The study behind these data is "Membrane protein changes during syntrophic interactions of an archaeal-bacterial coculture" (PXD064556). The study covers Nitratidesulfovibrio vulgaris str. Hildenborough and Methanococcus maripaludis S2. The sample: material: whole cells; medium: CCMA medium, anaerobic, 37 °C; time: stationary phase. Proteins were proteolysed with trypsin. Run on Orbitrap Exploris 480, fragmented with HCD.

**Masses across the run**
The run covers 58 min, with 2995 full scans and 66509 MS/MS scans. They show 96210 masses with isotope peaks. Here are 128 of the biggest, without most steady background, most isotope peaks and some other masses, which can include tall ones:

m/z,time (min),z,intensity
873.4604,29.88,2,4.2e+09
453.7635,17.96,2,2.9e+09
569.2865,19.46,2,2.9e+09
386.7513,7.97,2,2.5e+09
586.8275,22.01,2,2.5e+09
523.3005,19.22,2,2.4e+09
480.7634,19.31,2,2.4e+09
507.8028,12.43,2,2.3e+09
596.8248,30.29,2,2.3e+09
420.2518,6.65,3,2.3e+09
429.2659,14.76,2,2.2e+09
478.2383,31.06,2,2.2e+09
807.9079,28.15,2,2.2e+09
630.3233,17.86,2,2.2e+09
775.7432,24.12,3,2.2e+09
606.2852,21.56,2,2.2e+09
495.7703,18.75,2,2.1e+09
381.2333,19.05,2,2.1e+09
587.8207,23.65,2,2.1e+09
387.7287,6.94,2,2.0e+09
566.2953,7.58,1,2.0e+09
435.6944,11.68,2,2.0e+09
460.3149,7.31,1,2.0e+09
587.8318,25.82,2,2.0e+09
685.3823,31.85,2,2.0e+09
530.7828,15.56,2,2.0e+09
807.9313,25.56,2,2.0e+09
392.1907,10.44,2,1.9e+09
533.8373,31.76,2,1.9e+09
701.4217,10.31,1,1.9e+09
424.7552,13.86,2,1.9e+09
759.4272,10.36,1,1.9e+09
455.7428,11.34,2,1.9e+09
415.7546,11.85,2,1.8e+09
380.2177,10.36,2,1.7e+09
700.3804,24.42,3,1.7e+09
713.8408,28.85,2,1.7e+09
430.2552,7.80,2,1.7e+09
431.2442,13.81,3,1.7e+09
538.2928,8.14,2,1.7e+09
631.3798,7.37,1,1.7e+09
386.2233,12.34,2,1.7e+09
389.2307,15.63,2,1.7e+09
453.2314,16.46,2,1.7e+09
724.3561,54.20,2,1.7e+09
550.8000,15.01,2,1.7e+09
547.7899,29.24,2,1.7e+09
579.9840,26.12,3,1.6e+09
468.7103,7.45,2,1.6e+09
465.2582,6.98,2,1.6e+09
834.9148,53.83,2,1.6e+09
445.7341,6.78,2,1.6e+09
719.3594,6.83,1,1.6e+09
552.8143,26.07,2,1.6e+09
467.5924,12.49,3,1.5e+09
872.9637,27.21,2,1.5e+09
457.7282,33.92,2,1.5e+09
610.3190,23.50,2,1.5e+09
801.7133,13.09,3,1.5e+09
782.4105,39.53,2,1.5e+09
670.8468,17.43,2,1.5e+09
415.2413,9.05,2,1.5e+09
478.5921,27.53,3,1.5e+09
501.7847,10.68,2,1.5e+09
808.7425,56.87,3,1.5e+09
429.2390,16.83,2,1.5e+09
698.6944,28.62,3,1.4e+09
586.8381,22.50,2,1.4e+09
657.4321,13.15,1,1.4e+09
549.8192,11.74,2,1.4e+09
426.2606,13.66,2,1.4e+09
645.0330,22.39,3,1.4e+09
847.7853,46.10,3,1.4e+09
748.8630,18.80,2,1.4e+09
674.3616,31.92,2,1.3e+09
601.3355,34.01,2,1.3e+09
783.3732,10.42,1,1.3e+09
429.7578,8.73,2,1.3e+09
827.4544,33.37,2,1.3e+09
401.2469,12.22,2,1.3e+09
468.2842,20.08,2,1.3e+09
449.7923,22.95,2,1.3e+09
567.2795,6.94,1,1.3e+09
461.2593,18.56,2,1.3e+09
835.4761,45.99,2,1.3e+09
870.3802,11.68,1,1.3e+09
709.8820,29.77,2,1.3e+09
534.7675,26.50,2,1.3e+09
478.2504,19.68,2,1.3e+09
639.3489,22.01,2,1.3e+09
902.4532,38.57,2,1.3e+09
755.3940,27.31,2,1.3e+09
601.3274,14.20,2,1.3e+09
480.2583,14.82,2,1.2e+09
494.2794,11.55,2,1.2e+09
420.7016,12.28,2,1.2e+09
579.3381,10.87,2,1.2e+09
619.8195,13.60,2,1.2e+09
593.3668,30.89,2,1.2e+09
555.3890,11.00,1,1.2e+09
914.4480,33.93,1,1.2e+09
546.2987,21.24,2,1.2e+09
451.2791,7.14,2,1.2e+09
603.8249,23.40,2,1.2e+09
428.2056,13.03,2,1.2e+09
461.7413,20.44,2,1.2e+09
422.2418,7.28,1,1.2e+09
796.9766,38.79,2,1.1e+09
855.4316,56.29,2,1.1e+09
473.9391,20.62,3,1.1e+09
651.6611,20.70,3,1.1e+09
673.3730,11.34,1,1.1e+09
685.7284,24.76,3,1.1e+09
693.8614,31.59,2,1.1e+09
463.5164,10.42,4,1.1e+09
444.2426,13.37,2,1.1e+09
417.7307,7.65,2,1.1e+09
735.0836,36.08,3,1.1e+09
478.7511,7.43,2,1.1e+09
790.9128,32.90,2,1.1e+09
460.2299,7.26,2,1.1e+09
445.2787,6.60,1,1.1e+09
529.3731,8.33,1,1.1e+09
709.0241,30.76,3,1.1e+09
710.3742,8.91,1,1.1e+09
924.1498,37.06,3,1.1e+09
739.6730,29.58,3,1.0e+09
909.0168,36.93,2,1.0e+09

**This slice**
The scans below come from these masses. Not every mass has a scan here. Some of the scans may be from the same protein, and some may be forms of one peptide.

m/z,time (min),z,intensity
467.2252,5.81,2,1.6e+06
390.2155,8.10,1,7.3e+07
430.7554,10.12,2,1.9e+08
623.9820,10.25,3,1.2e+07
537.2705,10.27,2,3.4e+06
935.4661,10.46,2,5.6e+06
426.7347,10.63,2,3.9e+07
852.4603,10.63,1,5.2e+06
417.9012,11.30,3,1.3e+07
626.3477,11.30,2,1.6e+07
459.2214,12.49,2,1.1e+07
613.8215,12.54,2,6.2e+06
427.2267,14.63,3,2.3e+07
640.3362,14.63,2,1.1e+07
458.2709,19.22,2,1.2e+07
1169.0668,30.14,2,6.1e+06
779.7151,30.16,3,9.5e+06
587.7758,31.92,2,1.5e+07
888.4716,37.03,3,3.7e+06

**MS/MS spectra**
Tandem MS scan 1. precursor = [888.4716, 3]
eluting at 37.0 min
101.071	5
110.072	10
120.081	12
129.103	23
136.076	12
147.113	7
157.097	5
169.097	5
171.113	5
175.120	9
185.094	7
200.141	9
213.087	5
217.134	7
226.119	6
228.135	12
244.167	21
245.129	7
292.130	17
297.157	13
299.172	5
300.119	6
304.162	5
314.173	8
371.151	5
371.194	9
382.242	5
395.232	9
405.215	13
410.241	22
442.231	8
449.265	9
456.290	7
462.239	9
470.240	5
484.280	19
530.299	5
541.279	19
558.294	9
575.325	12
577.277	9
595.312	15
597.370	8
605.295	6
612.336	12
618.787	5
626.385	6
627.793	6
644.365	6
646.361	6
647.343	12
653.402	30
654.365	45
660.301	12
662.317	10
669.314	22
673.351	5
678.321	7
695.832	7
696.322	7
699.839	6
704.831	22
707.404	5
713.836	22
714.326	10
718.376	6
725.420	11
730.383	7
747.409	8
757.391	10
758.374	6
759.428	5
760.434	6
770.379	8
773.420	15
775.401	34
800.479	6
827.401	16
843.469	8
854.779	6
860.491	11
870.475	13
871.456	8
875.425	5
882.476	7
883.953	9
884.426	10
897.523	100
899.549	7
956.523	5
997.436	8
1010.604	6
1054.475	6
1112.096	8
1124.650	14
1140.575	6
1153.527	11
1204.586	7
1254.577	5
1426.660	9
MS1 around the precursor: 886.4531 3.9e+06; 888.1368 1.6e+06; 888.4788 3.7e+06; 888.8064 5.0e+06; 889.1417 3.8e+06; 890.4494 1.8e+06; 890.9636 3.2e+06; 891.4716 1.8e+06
Best match: SPDAFNEHVGVTTAINIPFPQAIPK
Certainty: 0.99
Source protein: Heterodisulfide reductase, A subunit (hdrA, Q729E9, Nitratidesulfovibrio vulgaris)
What each peak is: 147.113 [y1] | 244.167 [y2] | 653.402 [y6] | 800.479 [y7] | 897.523 [y8] | 449.265 [y8^2+] | 1010.604 [y9] | 1124.650 [y10] | 185.094 [b2] | 300.119 [b3] | 371.151 [b4] | 997.436 [b9] | 1054.475 [b10] | 1153.527 [b11] | 577.277 [b11^2+] | 1254.577 [b12] | 627.793 [b12^2+] | 678.321 [b13^2+] | 1426.660 [b14] | 713.836 [b14^2+] | 770.379 [b15^2+] | 827.401 [b16^2+] | 883.953 [b17^2+] | 129.103 [y1-H2O] | 747.409 [y14-NH3^2+] | 618.787 [b12-H2O^2+] | 669.314 [b13-H2O^2+] | 704.831 [b14-H2O^2+] | 875.425 [b17-NH3^2+] | 157.097 [a2] | 882.476 [precursor-H2O^3+] | 297.157 [internal PQA] | 299.172 [internal AIN] | 410.241 [internal PQAI] | 470.240 [internal PFPQ] | 541.279 [internal PFPQA] | 654.365 [internal PFPQAI] | 101.071 [immonium Q] | 110.072 [immonium H] | 120.081 [immonium F]

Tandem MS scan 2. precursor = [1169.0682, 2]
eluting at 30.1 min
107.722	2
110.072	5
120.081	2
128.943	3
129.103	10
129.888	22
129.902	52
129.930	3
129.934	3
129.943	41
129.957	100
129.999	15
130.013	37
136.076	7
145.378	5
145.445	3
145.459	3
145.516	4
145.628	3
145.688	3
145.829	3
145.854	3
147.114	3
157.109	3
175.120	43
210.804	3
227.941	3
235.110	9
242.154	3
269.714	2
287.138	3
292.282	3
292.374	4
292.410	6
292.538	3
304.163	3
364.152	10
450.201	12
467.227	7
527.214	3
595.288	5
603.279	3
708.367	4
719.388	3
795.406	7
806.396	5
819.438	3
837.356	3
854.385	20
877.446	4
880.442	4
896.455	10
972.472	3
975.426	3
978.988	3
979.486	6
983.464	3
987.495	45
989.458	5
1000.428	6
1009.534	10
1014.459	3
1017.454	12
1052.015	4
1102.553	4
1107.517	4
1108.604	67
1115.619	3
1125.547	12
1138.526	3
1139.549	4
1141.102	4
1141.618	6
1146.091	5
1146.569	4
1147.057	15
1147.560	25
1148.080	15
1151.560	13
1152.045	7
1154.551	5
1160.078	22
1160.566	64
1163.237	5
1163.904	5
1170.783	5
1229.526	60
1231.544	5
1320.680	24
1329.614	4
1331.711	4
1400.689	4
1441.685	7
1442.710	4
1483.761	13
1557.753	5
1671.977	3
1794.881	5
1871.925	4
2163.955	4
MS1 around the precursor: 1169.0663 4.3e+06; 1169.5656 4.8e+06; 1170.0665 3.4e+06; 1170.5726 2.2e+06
Best match: YAEYGGGRYPDVITSLQYER
Certainty: 0.99
Source protein: Heterodisulfide reductase, A subunit (hdrA, Q729E9, Nitratidesulfovibrio vulgaris)
What each peak is: 175.120 [y1] | 304.163 [y2] | 467.227 [y3] | 595.288 [y4] | 708.367 [y5] | 795.406 [y6] | 896.455 [y7] | 1009.534 [y8] | 1108.604 [y9] | 1320.680 [y11] | 1483.761 [y12] | 877.446 [y15^2+] | 987.495 [y17^2+] | 1052.015 [y18^2+] | 235.110 [b2] | 364.152 [b3] | 527.214 [b4] | 854.385 [b8] | 1017.454 [b9] | 1229.526 [b11] | 1441.685 [b13] | 157.109 [y1-H2O] | 287.138 [y2-NH3] | 450.201 [y3-NH3] | 978.988 [y17-NH3^2+] | 837.356 [b8-NH3] | 1000.428 [b9-NH3] | 989.458 [a9] | 1160.078 [precursor-H2O^2+] | 1160.566 [precursor-NH3^2+] | 136.076 [immonium Y] | 979.486 [y17-NH3^2+ isotope]

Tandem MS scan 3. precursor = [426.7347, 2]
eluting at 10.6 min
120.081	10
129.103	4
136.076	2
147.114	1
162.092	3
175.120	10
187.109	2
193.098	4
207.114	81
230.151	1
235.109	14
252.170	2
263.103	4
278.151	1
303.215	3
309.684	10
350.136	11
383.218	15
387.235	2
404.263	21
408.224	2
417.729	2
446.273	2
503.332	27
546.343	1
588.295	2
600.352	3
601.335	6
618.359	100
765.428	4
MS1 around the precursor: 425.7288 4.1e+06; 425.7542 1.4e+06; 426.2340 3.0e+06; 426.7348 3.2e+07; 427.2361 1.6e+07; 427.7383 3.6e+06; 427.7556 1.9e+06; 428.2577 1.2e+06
Best match: SFDVTKR
Certainty: 0.99
Source protein: Heterodisulfide reductase, A subunit (hdrA, Q729E9, Nitratidesulfovibrio vulgaris)
What each peak is: 175.120 [y1] | 303.215 [y2] | 404.263 [y3] | 503.332 [y4] | 252.170 [y4^2+] | 618.359 [y5] | 309.684 [y5^2+] | 765.428 [y6] | 383.218 [y6^2+] | 235.109 [b2] | 350.136 [b3] | 387.235 [y3-NH3] | 600.352 [y5-H2O] | 601.335 [y5-NH3] | 207.114 [a2] | 417.729 [precursor-H2O^2+] | 230.151 [internal TK] | 263.103 [internal FD] | 120.081 [immonium F]

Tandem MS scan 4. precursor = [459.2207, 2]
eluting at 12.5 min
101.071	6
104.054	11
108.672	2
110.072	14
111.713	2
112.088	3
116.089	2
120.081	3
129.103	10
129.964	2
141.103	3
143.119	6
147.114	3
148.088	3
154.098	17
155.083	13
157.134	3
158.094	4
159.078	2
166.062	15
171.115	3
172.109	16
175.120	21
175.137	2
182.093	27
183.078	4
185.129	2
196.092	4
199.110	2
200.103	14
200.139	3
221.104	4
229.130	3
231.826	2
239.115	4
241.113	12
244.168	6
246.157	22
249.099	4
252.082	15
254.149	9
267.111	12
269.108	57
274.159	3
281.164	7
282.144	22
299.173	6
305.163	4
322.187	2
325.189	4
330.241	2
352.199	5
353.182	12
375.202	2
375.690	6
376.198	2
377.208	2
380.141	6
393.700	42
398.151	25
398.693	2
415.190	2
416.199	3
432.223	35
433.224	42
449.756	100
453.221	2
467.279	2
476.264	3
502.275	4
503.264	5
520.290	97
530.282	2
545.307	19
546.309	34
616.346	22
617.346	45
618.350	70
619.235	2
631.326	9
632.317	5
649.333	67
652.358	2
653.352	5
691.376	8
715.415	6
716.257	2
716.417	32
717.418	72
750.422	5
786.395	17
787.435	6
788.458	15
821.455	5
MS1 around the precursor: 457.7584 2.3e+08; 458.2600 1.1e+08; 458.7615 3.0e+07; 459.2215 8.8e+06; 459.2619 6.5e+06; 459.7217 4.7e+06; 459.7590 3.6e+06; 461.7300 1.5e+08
Best match: MHEPTFR
Certainty: 0.99
Source protein: Heterodisulfide reductase, A subunit (hdrA, Q729E9, Nitratidesulfovibrio vulgaris)
What each peak is: 175.120 [y1] | 322.187 [y2] | 520.290 [y4] | 649.333 [y5] | 786.395 [y6] | 393.700 [y6^2+] | 269.108 [b2] | 398.151 [b3] | 158.094 [y1-NH3] | 305.163 [y2-NH3] | 502.275 [y4-H2O] | 503.264 [y4-NH3] | 631.326 [y5-H2O] | 380.141 [b3-H2O] | 241.113 [a2] | 104.054 [immonium M] | 110.072 [immonium H] | 112.088 [immonium R-NH3] | 120.081 [immonium F]

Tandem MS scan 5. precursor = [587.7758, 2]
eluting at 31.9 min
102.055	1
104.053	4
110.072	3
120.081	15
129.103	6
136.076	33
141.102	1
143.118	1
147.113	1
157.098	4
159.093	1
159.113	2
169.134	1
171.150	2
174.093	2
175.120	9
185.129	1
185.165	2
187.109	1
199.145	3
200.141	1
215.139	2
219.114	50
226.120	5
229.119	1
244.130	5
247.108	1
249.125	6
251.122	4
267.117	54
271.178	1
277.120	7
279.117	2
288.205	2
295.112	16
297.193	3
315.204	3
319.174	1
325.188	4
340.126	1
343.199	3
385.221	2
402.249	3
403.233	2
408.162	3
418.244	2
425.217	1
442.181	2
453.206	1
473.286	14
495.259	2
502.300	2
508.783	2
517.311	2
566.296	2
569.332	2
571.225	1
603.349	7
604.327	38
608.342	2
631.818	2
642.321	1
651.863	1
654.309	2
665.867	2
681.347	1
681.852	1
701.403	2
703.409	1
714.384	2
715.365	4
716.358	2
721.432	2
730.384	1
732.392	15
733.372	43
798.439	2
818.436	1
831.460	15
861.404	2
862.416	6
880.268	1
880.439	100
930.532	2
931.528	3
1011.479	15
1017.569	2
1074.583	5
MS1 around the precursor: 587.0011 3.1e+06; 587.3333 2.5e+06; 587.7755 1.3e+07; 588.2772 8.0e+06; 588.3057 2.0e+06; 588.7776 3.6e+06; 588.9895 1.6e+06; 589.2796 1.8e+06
Best match: YMFEMANIR
Certainty: 0.99
Source protein: Heterodisulfide reductase, A subunit (hdrA, Q729E9, Nitratidesulfovibrio vulgaris)
What each peak is: 175.120 [y1] | 288.205 [y2] | 402.249 [y3] | 473.286 [y4] | 604.327 [y5] | 733.372 [y6] | 880.439 [y7] | 1011.479 [y8] | 295.112 [b2] | 442.181 [b3] | 571.225 [b4] | 271.178 [y2-NH3] | 385.221 [y3-NH3] | 715.365 [y6-H2O] | 267.117 [a2] | 249.125 [internal FE-CO] | 251.122 [internal MF-CO] | 277.120 [internal FE] | 279.117 [internal MF] | 408.162 [internal MFE] | 102.055 [immonium E] | 104.053 [immonium M] | 120.081 [immonium F] | 136.076 [immonium Y]

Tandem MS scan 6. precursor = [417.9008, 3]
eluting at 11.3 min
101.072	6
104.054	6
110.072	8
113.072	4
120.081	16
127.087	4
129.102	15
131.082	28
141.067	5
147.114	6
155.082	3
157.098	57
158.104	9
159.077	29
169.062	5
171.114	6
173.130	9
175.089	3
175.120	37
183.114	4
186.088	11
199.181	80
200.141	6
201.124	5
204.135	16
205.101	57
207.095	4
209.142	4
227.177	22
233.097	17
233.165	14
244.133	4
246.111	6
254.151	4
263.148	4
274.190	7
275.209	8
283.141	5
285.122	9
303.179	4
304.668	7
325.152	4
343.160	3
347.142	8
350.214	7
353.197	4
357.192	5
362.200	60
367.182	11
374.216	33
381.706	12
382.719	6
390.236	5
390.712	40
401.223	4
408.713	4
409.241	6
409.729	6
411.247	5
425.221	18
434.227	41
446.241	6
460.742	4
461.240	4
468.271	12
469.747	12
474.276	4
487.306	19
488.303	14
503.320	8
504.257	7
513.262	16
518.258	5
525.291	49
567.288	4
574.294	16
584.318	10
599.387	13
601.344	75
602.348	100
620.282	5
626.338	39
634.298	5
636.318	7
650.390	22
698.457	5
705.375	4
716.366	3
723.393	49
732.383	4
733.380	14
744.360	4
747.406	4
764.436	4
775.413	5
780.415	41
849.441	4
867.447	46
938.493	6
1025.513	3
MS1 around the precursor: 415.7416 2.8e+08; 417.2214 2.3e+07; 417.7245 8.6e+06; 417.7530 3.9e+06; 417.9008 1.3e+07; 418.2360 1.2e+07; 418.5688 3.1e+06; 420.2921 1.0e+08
Best match: LLSASGPTGGHVR
Certainty: 0.99
Source protein: Heterodisulfide reductase, A subunit (hdrA, Q729E9, Nitratidesulfovibrio vulgaris)
What each peak is: 175.120 [y1] | 274.190 [y2] | 411.247 [y3] | 468.271 [y4] | 525.291 [y5] | 263.148 [y5^2+] | 626.338 [y6] | 723.393 [y7] | 362.200 [y7^2+] | 780.415 [y8] | 390.712 [y8^2+] | 867.447 [y9] | 434.227 [y9^2+] | 938.493 [y10] | 469.747 [y10^2+] | 1025.513 [y11] | 513.262 [y11^2+] | 227.177 [b2] | 304.668 [y6-H2O^2+] | 705.375 [y7-H2O] | 353.197 [y7-H2O^2+] | 381.706 [y8-H2O^2+] | 849.441 [y9-H2O] | 425.221 [y9-H2O^2+] | 460.742 [y10-H2O^2+] | 504.257 [y11-H2O^2+] | 199.181 [a2] | 127.087 [internal GP-CO] | 131.082 [internal SA-CO] | 141.067 [internal SA-H2O] | 155.082 [internal GP] | 159.077 [internal SA] | 173.130 [internal LS-CO] | 183.114 [internal LS-H2O] | 201.124 [internal LS] | 246.111 [internal SAS] | 343.160 [internal SGPT] | 110.072 [immonium H] | 461.240 [y10-H2O^2+ isotope]

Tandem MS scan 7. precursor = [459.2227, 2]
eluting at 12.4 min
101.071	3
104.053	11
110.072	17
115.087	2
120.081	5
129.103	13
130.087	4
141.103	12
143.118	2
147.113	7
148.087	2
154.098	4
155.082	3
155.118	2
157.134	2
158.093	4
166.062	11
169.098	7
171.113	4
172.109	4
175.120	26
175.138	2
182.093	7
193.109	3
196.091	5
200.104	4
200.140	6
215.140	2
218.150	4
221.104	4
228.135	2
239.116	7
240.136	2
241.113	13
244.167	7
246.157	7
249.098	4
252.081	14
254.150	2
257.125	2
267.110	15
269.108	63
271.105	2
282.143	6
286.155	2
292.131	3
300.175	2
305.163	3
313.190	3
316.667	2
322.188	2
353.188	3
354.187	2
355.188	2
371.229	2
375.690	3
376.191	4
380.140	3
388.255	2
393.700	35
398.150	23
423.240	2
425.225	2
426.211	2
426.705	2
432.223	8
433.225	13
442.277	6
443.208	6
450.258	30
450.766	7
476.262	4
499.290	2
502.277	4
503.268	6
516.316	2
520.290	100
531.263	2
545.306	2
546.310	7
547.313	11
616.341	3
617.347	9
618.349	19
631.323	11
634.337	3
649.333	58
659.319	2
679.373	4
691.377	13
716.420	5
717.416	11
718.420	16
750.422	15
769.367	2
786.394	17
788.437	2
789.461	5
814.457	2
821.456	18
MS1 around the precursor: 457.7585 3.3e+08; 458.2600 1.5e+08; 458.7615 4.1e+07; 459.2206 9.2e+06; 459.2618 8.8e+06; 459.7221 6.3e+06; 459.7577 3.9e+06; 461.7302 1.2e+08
The same precursor as scan 4 and at about the same time. The peaks in common include scan 4's b2, b3, y1, y2, y4, y5, y6 and y6^2+.
Best match: MHEPTFR
Certainty: 0.99
Source protein: Heterodisulfide reductase, A subunit (hdrA, Q729E9, Nitratidesulfovibrio vulgaris)
What each peak is: 175.120 [y1] | 322.188 [y2] | 423.240 [y3] | 520.290 [y4] | 649.333 [y5] | 786.394 [y6] | 393.700 [y6^2+] | 269.108 [b2] | 398.150 [b3] | 158.093 [y1-NH3] | 305.163 [y2-NH3] | 502.277 [y4-H2O] | 503.268 [y4-NH3] | 631.323 [y5-H2O] | 769.367 [y6-NH3] | 380.140 [b3-H2O] | 241.113 [a2] | 239.116 [internal HE-CO] | 249.098 [internal HE-H2O] | 267.110 [internal HE] | 104.053 [immonium M] | 110.072 [immonium H] | 120.081 [immonium F]

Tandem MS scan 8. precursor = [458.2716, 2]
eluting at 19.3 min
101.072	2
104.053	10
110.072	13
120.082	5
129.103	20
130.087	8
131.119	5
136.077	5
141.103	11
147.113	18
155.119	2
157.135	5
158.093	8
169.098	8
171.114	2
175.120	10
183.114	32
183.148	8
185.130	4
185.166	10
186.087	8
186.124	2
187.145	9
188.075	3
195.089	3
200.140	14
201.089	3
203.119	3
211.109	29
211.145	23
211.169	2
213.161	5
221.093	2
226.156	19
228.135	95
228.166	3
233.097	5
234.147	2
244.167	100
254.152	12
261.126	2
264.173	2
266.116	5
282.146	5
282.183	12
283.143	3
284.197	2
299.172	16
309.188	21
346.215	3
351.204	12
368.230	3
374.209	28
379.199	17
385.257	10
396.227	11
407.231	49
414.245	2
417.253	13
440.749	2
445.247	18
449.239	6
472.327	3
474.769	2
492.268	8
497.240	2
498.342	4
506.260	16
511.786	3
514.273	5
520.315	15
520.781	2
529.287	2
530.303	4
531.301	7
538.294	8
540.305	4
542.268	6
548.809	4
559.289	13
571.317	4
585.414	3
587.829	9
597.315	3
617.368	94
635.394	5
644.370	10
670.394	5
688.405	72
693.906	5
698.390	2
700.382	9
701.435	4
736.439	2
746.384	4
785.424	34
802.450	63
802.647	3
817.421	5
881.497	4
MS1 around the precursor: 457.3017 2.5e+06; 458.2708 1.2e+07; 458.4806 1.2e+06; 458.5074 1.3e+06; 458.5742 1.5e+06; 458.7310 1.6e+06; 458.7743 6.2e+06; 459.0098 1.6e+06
Best match: LNAPLYPK
Certainty: 0.99
Source protein: Heterodisulfide reductase, A subunit (hdrA, Q729E9, Nitratidesulfovibrio vulgaris)
What each peak is: 147.113 [y1] | 244.167 [y2] | 407.231 [y3] | 520.315 [y4] | 617.368 [y5] | 309.188 [y5^2+] | 688.405 [y6] | 802.450 [y7] | 228.135 [b2] | 299.172 [b3] | 396.227 [b4] | 129.103 [y1-H2O] | 130.087 [y1-NH3] | 226.156 [y2-H2O] | 785.424 [y7-NH3] | 211.109 [b2-NH3] | 282.146 [b3-NH3] | 379.199 [b4-NH3] | 200.140 [a2] | 368.230 [a4] | 141.103 [internal AP-CO] | 158.093 [internal NA-CO] | 169.098 [internal AP] | 183.148 [internal PL-CO] | 186.087 [internal NA] | 211.145 [internal PL] | 261.126 [internal YP] | 282.183 [internal APL] | 283.143 [internal NAP] | 374.209 [internal PLY] | 445.247 [internal APLY] | 136.077 [immonium Y]

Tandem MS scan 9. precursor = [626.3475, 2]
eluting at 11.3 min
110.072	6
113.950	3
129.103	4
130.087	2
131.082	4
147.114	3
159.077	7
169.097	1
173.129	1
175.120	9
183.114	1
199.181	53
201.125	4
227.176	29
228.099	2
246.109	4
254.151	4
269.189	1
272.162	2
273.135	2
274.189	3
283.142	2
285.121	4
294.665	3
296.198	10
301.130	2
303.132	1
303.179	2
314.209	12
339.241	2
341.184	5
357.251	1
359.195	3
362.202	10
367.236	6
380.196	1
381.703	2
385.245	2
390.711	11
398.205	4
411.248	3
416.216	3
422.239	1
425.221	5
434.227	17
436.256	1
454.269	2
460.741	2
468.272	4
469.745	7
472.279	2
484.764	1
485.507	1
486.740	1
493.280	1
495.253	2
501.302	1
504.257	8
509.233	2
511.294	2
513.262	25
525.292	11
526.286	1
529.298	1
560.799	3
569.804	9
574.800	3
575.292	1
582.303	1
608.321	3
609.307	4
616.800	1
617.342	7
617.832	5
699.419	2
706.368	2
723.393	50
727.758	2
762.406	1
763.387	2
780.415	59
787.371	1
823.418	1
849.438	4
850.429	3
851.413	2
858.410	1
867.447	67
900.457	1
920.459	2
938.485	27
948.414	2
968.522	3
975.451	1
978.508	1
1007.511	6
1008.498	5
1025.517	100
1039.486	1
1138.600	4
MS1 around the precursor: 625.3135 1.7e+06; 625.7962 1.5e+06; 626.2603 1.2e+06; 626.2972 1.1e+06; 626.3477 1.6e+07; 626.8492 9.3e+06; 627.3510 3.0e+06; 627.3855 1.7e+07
Same neutral mass as scan 6, in a different charge state and at about the same time. The peaks in common include that scan's y8, y8^2+, y9, y9^2+, y10, y10^2+, y11 and y11^2+.
Best match: LLSASGPTGGHVR
Certainty: 0.99
Source protein: Heterodisulfide reductase, A subunit (hdrA, Q729E9, Nitratidesulfovibrio vulgaris)
What each peak is: 175.120 [y1] | 274.189 [y2] | 411.248 [y3] | 468.272 [y4] | 525.292 [y5] | 723.393 [y7] | 362.202 [y7^2+] | 780.415 [y8] | 390.711 [y8^2+] | 867.447 [y9] | 434.227 [y9^2+] | 938.485 [y10] | 469.745 [y10^2+] | 1025.517 [y11] | 513.262 [y11^2+] | 1138.600 [y12] | 569.804 [y12^2+] | 227.176 [b2] | 314.209 [b3] | 385.245 [b4] | 472.279 [b5] | 529.298 [b6] | 978.508 [b11] | 609.307 [y6-NH3] | 706.368 [y7-NH3] | 762.406 [y8-H2O] | 763.387 [y8-NH3] | 381.703 [y8-H2O^2+] | 849.438 [y9-H2O] | 850.429 [y9-NH3] | 425.221 [y9-H2O^2+] | 460.741 [y10-H2O^2+] | 1007.511 [y11-H2O] | 1008.498 [y11-NH3] | 504.257 [y11-H2O^2+] | 560.799 [y12-H2O^2+] | 296.198 [b3-H2O] | 367.236 [b4-H2O] | 454.269 [b5-H2O] | 511.294 [b6-H2O] | 199.181 [a2] | 357.251 [a4] | 501.302 [a6] | 617.342 [precursor-H2O^2+] | 617.832 [precursor-NH3^2+] | 131.082 [internal SA-CO] | 159.077 [internal SA] | 173.129 [internal LS-CO] | 183.114 [internal LS-H2O] | 201.125 [internal LS] | 228.099 [internal SAS-H2O] | 246.109 [internal SAS] | 254.151 [internal LSA-H2O] | 272.162 [internal LSA] | 303.132 [internal SASG] | 359.195 [internal LSAS] | 110.072 [immonium H]

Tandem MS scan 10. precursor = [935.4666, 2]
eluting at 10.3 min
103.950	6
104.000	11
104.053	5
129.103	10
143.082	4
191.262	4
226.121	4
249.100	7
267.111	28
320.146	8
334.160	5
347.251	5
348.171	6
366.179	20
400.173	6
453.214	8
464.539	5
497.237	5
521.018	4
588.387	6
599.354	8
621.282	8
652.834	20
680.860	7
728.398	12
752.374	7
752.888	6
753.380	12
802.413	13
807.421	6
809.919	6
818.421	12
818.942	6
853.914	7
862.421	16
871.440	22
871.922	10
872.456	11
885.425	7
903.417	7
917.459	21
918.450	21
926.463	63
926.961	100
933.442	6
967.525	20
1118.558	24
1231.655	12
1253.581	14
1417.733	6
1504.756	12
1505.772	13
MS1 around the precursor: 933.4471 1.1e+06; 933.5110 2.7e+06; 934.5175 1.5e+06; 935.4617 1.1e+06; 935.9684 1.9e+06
Best match: EHVSWIGKDREANSNK
Certainty: 0.99
Source protein: Heterodisulfide reductase, A subunit (hdrA, Q729E9, Nitratidesulfovibrio vulgaris)
What each peak is: 818.421 [y7] | 933.442 [y8] | 1118.558 [y10] | 1231.655 [y11] | 1417.733 [y12] | 1504.756 [y13] | 752.888 [y13^2+] | 802.413 [y14^2+] | 267.111 [b2] | 366.179 [b3] | 453.214 [b4] | 752.374 [b6] | 862.421 [b15^2+] | 129.103 [y1-H2O] | 249.100 [b2-H2O] | 348.171 [b3-H2O] | 621.282 [b5-H2O] | 753.380 [b13-NH3^2+] | 853.914 [b15-NH3^2+] | 926.463 [precursor-H2O^2+] | 926.961 [precursor-NH3^2+] | 1505.772 [y13 isotope]

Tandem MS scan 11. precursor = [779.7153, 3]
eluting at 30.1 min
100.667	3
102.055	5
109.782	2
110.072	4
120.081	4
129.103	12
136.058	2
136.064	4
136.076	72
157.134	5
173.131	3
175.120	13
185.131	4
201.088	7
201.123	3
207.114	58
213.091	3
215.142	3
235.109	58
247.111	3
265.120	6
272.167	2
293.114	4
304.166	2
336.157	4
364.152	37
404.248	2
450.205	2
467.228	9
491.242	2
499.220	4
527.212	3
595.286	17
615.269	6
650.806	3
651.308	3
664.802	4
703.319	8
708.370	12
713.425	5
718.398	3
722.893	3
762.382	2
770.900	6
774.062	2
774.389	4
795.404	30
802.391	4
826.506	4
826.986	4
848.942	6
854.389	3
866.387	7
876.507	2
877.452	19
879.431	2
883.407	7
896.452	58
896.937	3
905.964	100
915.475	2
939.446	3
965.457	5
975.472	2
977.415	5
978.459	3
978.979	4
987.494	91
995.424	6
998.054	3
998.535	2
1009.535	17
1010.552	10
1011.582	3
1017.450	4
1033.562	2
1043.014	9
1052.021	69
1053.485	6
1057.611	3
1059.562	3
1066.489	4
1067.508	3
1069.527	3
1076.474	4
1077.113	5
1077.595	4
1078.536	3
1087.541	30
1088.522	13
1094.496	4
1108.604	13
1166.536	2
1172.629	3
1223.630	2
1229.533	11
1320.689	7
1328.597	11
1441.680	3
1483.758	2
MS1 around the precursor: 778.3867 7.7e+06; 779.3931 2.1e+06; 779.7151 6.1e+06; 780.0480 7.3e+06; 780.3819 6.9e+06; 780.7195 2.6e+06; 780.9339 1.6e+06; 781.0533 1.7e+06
Same neutral mass as scan 2, at another charge and at about the same time. Shared peaks include scan 2's y7, y8, y9, y11, y12, y15^2+, y17^2+ and y18^2+.
Best match: YAEYGGGRYPDVITSLQYER
Certainty: 0.99
Source protein: Heterodisulfide reductase, A subunit (hdrA, Q729E9, Nitratidesulfovibrio vulgaris)
What each peak is: 175.120 [y1] | 304.166 [y2] | 467.228 [y3] | 595.286 [y4] | 708.370 [y5] | 795.404 [y6] | 896.452 [y7] | 1009.535 [y8] | 1108.604 [y9] | 1223.630 [y10] | 1320.689 [y11] | 1483.758 [y12] | 848.942 [y14^2+] | 877.452 [y15^2+] | 905.964 [y16^2+] | 987.494 [y17^2+] | 1052.021 [y18^2+] | 1087.541 [y19^2+] | 235.109 [b2] | 364.152 [b3] | 527.212 [b4] | 854.389 [b8] | 1017.450 [b9] | 1229.533 [b11] | 615.269 [b11^2+] | 1328.597 [b12] | 664.802 [b12^2+] | 1441.680 [b13] | 450.205 [y3-NH3] | 879.431 [y7-NH3] | 978.979 [y17-NH3^2+] | 1043.014 [y18-H2O^2+] | 1078.536 [y19-H2O^2+] | 207.114 [a2] | 336.157 [a3] | 499.220 [a4] | 201.088 [internal AE] | 201.123 [internal SL] | 215.142 [internal IT] | 265.120 [internal EY-CO] | 293.114 [internal EY] | 102.055 [immonium E] | 136.076 [immonium Y]

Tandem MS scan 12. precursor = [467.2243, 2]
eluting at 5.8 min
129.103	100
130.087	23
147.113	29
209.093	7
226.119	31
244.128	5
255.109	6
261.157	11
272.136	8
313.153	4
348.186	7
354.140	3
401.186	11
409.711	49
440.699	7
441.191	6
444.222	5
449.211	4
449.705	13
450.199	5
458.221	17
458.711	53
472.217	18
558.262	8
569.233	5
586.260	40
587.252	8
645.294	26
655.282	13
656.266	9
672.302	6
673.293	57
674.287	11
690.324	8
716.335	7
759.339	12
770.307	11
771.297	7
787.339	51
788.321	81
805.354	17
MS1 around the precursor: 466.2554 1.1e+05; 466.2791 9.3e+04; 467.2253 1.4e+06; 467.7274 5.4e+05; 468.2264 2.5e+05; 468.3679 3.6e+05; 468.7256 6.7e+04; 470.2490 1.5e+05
Best match: DREANSNK
Certainty: 0.99
Source protein: Heterodisulfide reductase, A subunit (hdrA, Q729E9, Nitratidesulfovibrio vulgaris)
What each peak is: 147.113 [y1] | 261.157 [y2] | 348.186 [y3] | 409.711 [y7^2+] | 272.136 [b2] | 472.217 [b4] | 586.260 [b5] | 673.293 [b6] | 787.339 [b7] | 129.103 [y1-H2O] | 130.087 [y1-NH3] | 244.128 [y2-NH3] | 444.222 [y4-H2O] | 255.109 [b2-NH3] | 569.233 [b5-NH3] | 655.282 [b6-H2O] | 656.266 [b6-NH3] | 770.307 [b7-NH3] | 558.262 [a5] | 645.294 [a6] | 759.339 [a7] | 458.221 [precursor-H2O^2+] | 458.711 [precursor-NH3^2+]

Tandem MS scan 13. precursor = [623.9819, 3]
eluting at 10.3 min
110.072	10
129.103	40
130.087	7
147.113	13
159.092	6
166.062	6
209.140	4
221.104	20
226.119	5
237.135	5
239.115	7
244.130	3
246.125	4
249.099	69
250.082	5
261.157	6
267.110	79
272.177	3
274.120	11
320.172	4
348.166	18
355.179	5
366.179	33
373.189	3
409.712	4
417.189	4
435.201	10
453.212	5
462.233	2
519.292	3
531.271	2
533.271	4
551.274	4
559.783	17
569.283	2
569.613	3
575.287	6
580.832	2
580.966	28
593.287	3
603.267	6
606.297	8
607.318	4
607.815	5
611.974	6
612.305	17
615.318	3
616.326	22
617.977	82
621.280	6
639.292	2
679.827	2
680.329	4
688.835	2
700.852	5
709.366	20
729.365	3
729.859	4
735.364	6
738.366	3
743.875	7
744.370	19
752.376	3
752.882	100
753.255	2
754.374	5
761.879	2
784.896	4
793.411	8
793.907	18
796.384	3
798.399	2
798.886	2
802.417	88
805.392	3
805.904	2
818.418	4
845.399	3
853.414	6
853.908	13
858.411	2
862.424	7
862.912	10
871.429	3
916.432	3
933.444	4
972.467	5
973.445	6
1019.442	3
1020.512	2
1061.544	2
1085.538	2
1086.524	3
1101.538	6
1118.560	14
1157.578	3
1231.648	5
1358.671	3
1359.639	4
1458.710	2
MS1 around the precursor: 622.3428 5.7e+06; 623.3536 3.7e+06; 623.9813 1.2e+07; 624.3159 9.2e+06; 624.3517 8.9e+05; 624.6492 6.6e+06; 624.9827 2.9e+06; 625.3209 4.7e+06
Same neutral mass as scan 10, at another charge and at about the same time. The peaks in common include that scan's b4, b6, y7, y8, y10, y11, y13^2+ and y14^2+.
Best match: EHVSWIGKDREANSNK
Certainty: 0.99
Source protein: Heterodisulfide reductase, A subunit (hdrA, Q729E9, Nitratidesulfovibrio vulgaris)
What each peak is: 147.113 [y1] | 261.157 [y2] | 462.233 [y4] | 533.271 [y5] | 818.418 [y7] | 409.712 [y7^2+] | 933.444 [y8] | 1061.544 [y9] | 531.271 [y9^2+] | 1118.560 [y10] | 559.783 [y10^2+] | 1231.648 [y11] | 616.326 [y11^2+] | 709.366 [y12^2+] | 752.882 [y13^2+] | 802.417 [y14^2+] | 580.966 [y15^3+] | 267.110 [b2] | 366.179 [b3] | 453.212 [b4] | 639.292 [b5] | 752.376 [b6] | 761.879 [b13^2+] | 805.392 [b14^2+] | 129.103 [y1-H2O] | 130.087 [y1-NH3] | 244.130 [y2-NH3] | 1101.538 [y10-NH3] | 551.274 [y10-NH3^2+] | 607.318 [y11-H2O^2+] | 607.815 [y11-NH3^2+] | 700.852 [y12-NH3^2+] | 743.875 [y13-H2O^2+] | 744.370 [y13-NH3^2+] | 793.411 [y14-H2O^2+] | 793.907 [y14-NH3^2+] | 249.099 [b2-H2O] | 348.166 [b3-H2O] | 435.201 [b4-H2O] | 621.280 [b5-H2O] | 796.384 [b14-H2O^2+] | 853.414 [b15-H2O^2+] | 853.908 [b15-NH3^2+] | 239.115 [a2] | 617.977 [precursor-H2O^3+] | 209.140 [internal HV-CO] | 237.135 [internal HV] | 246.125 [internal SW-CO] | 274.120 [internal SW] | 355.179 [internal VSW-H2O] | 373.189 [internal VSW] | 110.072 [immonium H] | 159.092 [immonium W]

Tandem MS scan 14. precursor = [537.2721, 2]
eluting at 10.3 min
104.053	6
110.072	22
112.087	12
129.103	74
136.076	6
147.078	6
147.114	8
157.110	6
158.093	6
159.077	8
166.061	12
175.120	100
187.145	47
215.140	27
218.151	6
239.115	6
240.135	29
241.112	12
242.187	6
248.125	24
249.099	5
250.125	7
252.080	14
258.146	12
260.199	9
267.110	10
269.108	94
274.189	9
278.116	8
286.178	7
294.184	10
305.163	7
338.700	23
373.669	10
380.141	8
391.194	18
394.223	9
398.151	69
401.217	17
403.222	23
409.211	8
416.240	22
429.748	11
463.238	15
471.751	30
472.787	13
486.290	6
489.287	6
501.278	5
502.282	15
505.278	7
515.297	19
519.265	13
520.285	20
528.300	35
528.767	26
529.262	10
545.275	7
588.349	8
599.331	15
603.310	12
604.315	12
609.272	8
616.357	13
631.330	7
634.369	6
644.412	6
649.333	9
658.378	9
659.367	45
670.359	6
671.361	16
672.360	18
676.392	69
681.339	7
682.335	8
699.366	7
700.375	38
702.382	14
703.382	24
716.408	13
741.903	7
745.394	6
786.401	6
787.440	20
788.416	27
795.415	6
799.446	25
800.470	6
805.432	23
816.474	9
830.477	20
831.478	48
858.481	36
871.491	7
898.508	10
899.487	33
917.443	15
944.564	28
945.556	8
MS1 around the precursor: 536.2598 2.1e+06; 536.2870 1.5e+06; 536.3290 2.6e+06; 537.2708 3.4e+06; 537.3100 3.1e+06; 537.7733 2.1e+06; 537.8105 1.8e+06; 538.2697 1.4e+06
Best match: MHEPTFRR
Certainty: 0.45
Next best: none of these (confidence 0.55)
Source protein: Heterodisulfide reductase, A subunit (hdrA, Q729E9, Nitratidesulfovibrio vulgaris), if the peptide is right
What each peak is: 175.120 [y1] | 676.392 [y5] | 338.700 [y5^2+] | 805.432 [y6] | 403.222 [y6^2+] | 471.751 [y7^2+] | 269.108 [b2] | 398.151 [b3] | 157.110 [y1-H2O] | 158.093 [y1-NH3] | 658.378 [y5-H2O] | 659.367 [y5-NH3] | 463.238 [y7-NH3^2+] | 380.141 [b3-H2O] | 241.112 [a2] | 502.282 [internal PTFR] | 104.053 [immonium M] | 110.072 [immonium H] | 112.087 [immonium R-NH3]

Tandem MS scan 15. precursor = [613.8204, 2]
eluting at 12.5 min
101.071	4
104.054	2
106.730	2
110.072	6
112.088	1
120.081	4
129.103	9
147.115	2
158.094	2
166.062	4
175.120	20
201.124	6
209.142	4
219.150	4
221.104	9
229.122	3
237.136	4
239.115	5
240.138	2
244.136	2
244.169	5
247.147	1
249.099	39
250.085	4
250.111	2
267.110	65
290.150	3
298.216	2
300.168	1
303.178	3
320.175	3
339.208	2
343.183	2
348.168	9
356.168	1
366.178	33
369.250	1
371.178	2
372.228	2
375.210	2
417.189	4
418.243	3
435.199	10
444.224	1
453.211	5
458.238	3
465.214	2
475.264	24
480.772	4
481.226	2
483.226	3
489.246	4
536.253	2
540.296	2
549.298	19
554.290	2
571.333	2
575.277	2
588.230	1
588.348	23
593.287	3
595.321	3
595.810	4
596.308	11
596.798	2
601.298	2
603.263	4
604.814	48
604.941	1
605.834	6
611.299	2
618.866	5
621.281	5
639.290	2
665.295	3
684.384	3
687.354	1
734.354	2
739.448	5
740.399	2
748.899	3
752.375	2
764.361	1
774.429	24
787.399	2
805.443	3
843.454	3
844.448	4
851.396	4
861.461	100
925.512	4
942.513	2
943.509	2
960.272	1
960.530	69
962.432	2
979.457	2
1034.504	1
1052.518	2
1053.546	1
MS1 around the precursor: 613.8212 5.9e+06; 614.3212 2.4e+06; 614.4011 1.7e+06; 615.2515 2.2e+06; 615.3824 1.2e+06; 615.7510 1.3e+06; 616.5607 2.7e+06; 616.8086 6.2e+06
Compared with scan 10, this peptide measures about 643.29 Da lighter. Recurring here: that scan's b2, b3, b4 and b6. Moved by the same mass: that scan's y8 to 290.150 (y2 here), y10 to 475.264 (y4 here), y11 to 588.348 (y5 here), y12 to 774.429 (y6 here), y13 to 861.461 (y7 here).
Best match: EHVSWIGKDR
Certainty: 0.99
Source protein: Heterodisulfide reductase, A subunit (hdrA, Q729E9, Nitratidesulfovibrio vulgaris)
What each peak is: 175.120 [y1] | 290.150 [y2] | 418.243 [y3] | 475.264 [y4] | 588.348 [y5] | 774.429 [y6] | 861.461 [y7] | 960.530 [y8] | 480.772 [y8^2+] | 549.298 [y9^2+] | 267.110 [b2] | 366.178 [b3] | 453.211 [b4] | 639.290 [b5] | 752.375 [b6] | 1052.518 [b9] | 158.094 [y1-NH3] | 458.238 [y4-NH3] | 843.454 [y7-H2O] | 942.513 [y8-H2O] | 943.509 [y8-NH3] | 540.296 [y9-H2O^2+] | 249.099 [b2-H2O] | 348.168 [b3-H2O] | 435.199 [b4-H2O] | 621.281 [b5-H2O] | 1034.504 [b9-H2O] | 239.115 [a2] | 611.299 [a5] | 604.814 [precursor-H2O^2+] | 209.142 [internal HV-CO] | 237.136 [internal HV] | 444.224 [internal SWIG] | 110.072 [immonium H] | 112.088 [immonium R-NH3]

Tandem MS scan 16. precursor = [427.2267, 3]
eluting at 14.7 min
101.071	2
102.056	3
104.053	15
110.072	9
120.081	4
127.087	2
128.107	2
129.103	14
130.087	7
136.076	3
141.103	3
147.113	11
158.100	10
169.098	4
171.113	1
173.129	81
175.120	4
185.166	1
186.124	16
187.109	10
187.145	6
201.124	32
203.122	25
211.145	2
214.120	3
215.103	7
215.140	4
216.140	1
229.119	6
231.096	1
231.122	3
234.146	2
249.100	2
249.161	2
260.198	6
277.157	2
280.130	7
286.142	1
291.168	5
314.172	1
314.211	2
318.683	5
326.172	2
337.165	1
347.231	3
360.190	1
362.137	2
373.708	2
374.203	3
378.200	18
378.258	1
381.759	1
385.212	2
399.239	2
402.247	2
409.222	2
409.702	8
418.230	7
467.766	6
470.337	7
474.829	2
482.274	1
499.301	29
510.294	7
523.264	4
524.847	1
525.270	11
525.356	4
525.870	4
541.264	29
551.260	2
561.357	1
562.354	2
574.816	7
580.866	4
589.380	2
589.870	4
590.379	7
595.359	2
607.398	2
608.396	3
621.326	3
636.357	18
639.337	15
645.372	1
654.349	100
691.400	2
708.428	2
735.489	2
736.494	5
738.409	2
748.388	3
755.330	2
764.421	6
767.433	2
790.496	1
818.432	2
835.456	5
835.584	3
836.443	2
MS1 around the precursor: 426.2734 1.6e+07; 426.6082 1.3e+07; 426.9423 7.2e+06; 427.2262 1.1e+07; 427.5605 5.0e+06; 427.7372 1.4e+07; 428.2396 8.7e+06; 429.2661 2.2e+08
Best match: MVDVAQHPNIR
Certainty: 0.99
Source protein: Heterodisulfide reductase, A subunit (hdrA, Q729E9, Nitratidesulfovibrio vulgaris)
What each peak is: 175.120 [y1] | 402.247 [y3] | 499.301 [y4] | 636.357 [y5] | 318.683 [y5^2+] | 764.421 [y6] | 835.456 [y7] | 418.230 [y7^2+] | 467.766 [y8^2+] | 525.270 [y9^2+] | 574.816 [y10^2+] | 482.274 [y4-NH3] | 374.203 [y6-NH3^2+] | 818.432 [y7-NH3] | 203.122 [a2] | 286.142 [internal DVA] | 314.172 [internal VDV] | 337.165 [internal AQH] | 385.212 [internal VDVA] | 101.071 [immonium Q] | 104.053 [immonium M] | 110.072 [immonium H]
Likely interfering peptide: SILYSGSK [z=2] - 147.113 [y1] | 201.124 [b2] | 234.146 [y2] | 291.168 [y3] | 314.211 [b3] | 378.200 [y4] | 541.264 [y5] | 621.326 [b6] | 654.349 [y6] | 767.433 [y7]

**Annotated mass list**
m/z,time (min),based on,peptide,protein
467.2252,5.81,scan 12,DREANSNK,hdrA
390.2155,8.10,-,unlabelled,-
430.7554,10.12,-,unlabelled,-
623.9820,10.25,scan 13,EHVSWIGKDREANSNK,hdrA
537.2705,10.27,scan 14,MHEPTFRR (only a guess),"hdrA, if the peptide is right"
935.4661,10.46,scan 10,EHVSWIGKDREANSNK,hdrA
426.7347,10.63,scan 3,SFDVTKR,hdrA
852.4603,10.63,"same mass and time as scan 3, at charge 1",SFDVTKR,hdrA
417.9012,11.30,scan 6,LLSASGPTGGHVR,hdrA
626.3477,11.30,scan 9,LLSASGPTGGHVR,hdrA
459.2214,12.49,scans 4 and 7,MHEPTFR,hdrA
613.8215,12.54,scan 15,EHVSWIGKDR,hdrA
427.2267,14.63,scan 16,MVDVAQHPNIR,hdrA
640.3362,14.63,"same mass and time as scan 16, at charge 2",MVDVAQHPNIR,hdrA
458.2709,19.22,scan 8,LNAPLYPK,hdrA
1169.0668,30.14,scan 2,YAEYGGGRYPDVITSLQYER,hdrA
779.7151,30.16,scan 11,YAEYGGGRYPDVITSLQYER,hdrA
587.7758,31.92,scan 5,YMFEMANIR,hdrA
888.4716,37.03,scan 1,SPDAFNEHVGVTTAINIPFPQAIPK,hdrA

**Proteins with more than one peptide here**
- Scans 1, 2, 3, 4, 5, 6, 7, 8, 9, 10, 11, 12, 13, 15 and 16: 11 peptides of Heterodisulfide reductase, A subunit (hdrA, Q729E9, Nitratidesulfovibrio vulgaris). These scans cover residues 72-78, 89-113, 127-141, 199-209, 257-281 and 340-372 of its 652 residues. Scan 14 may belong here too.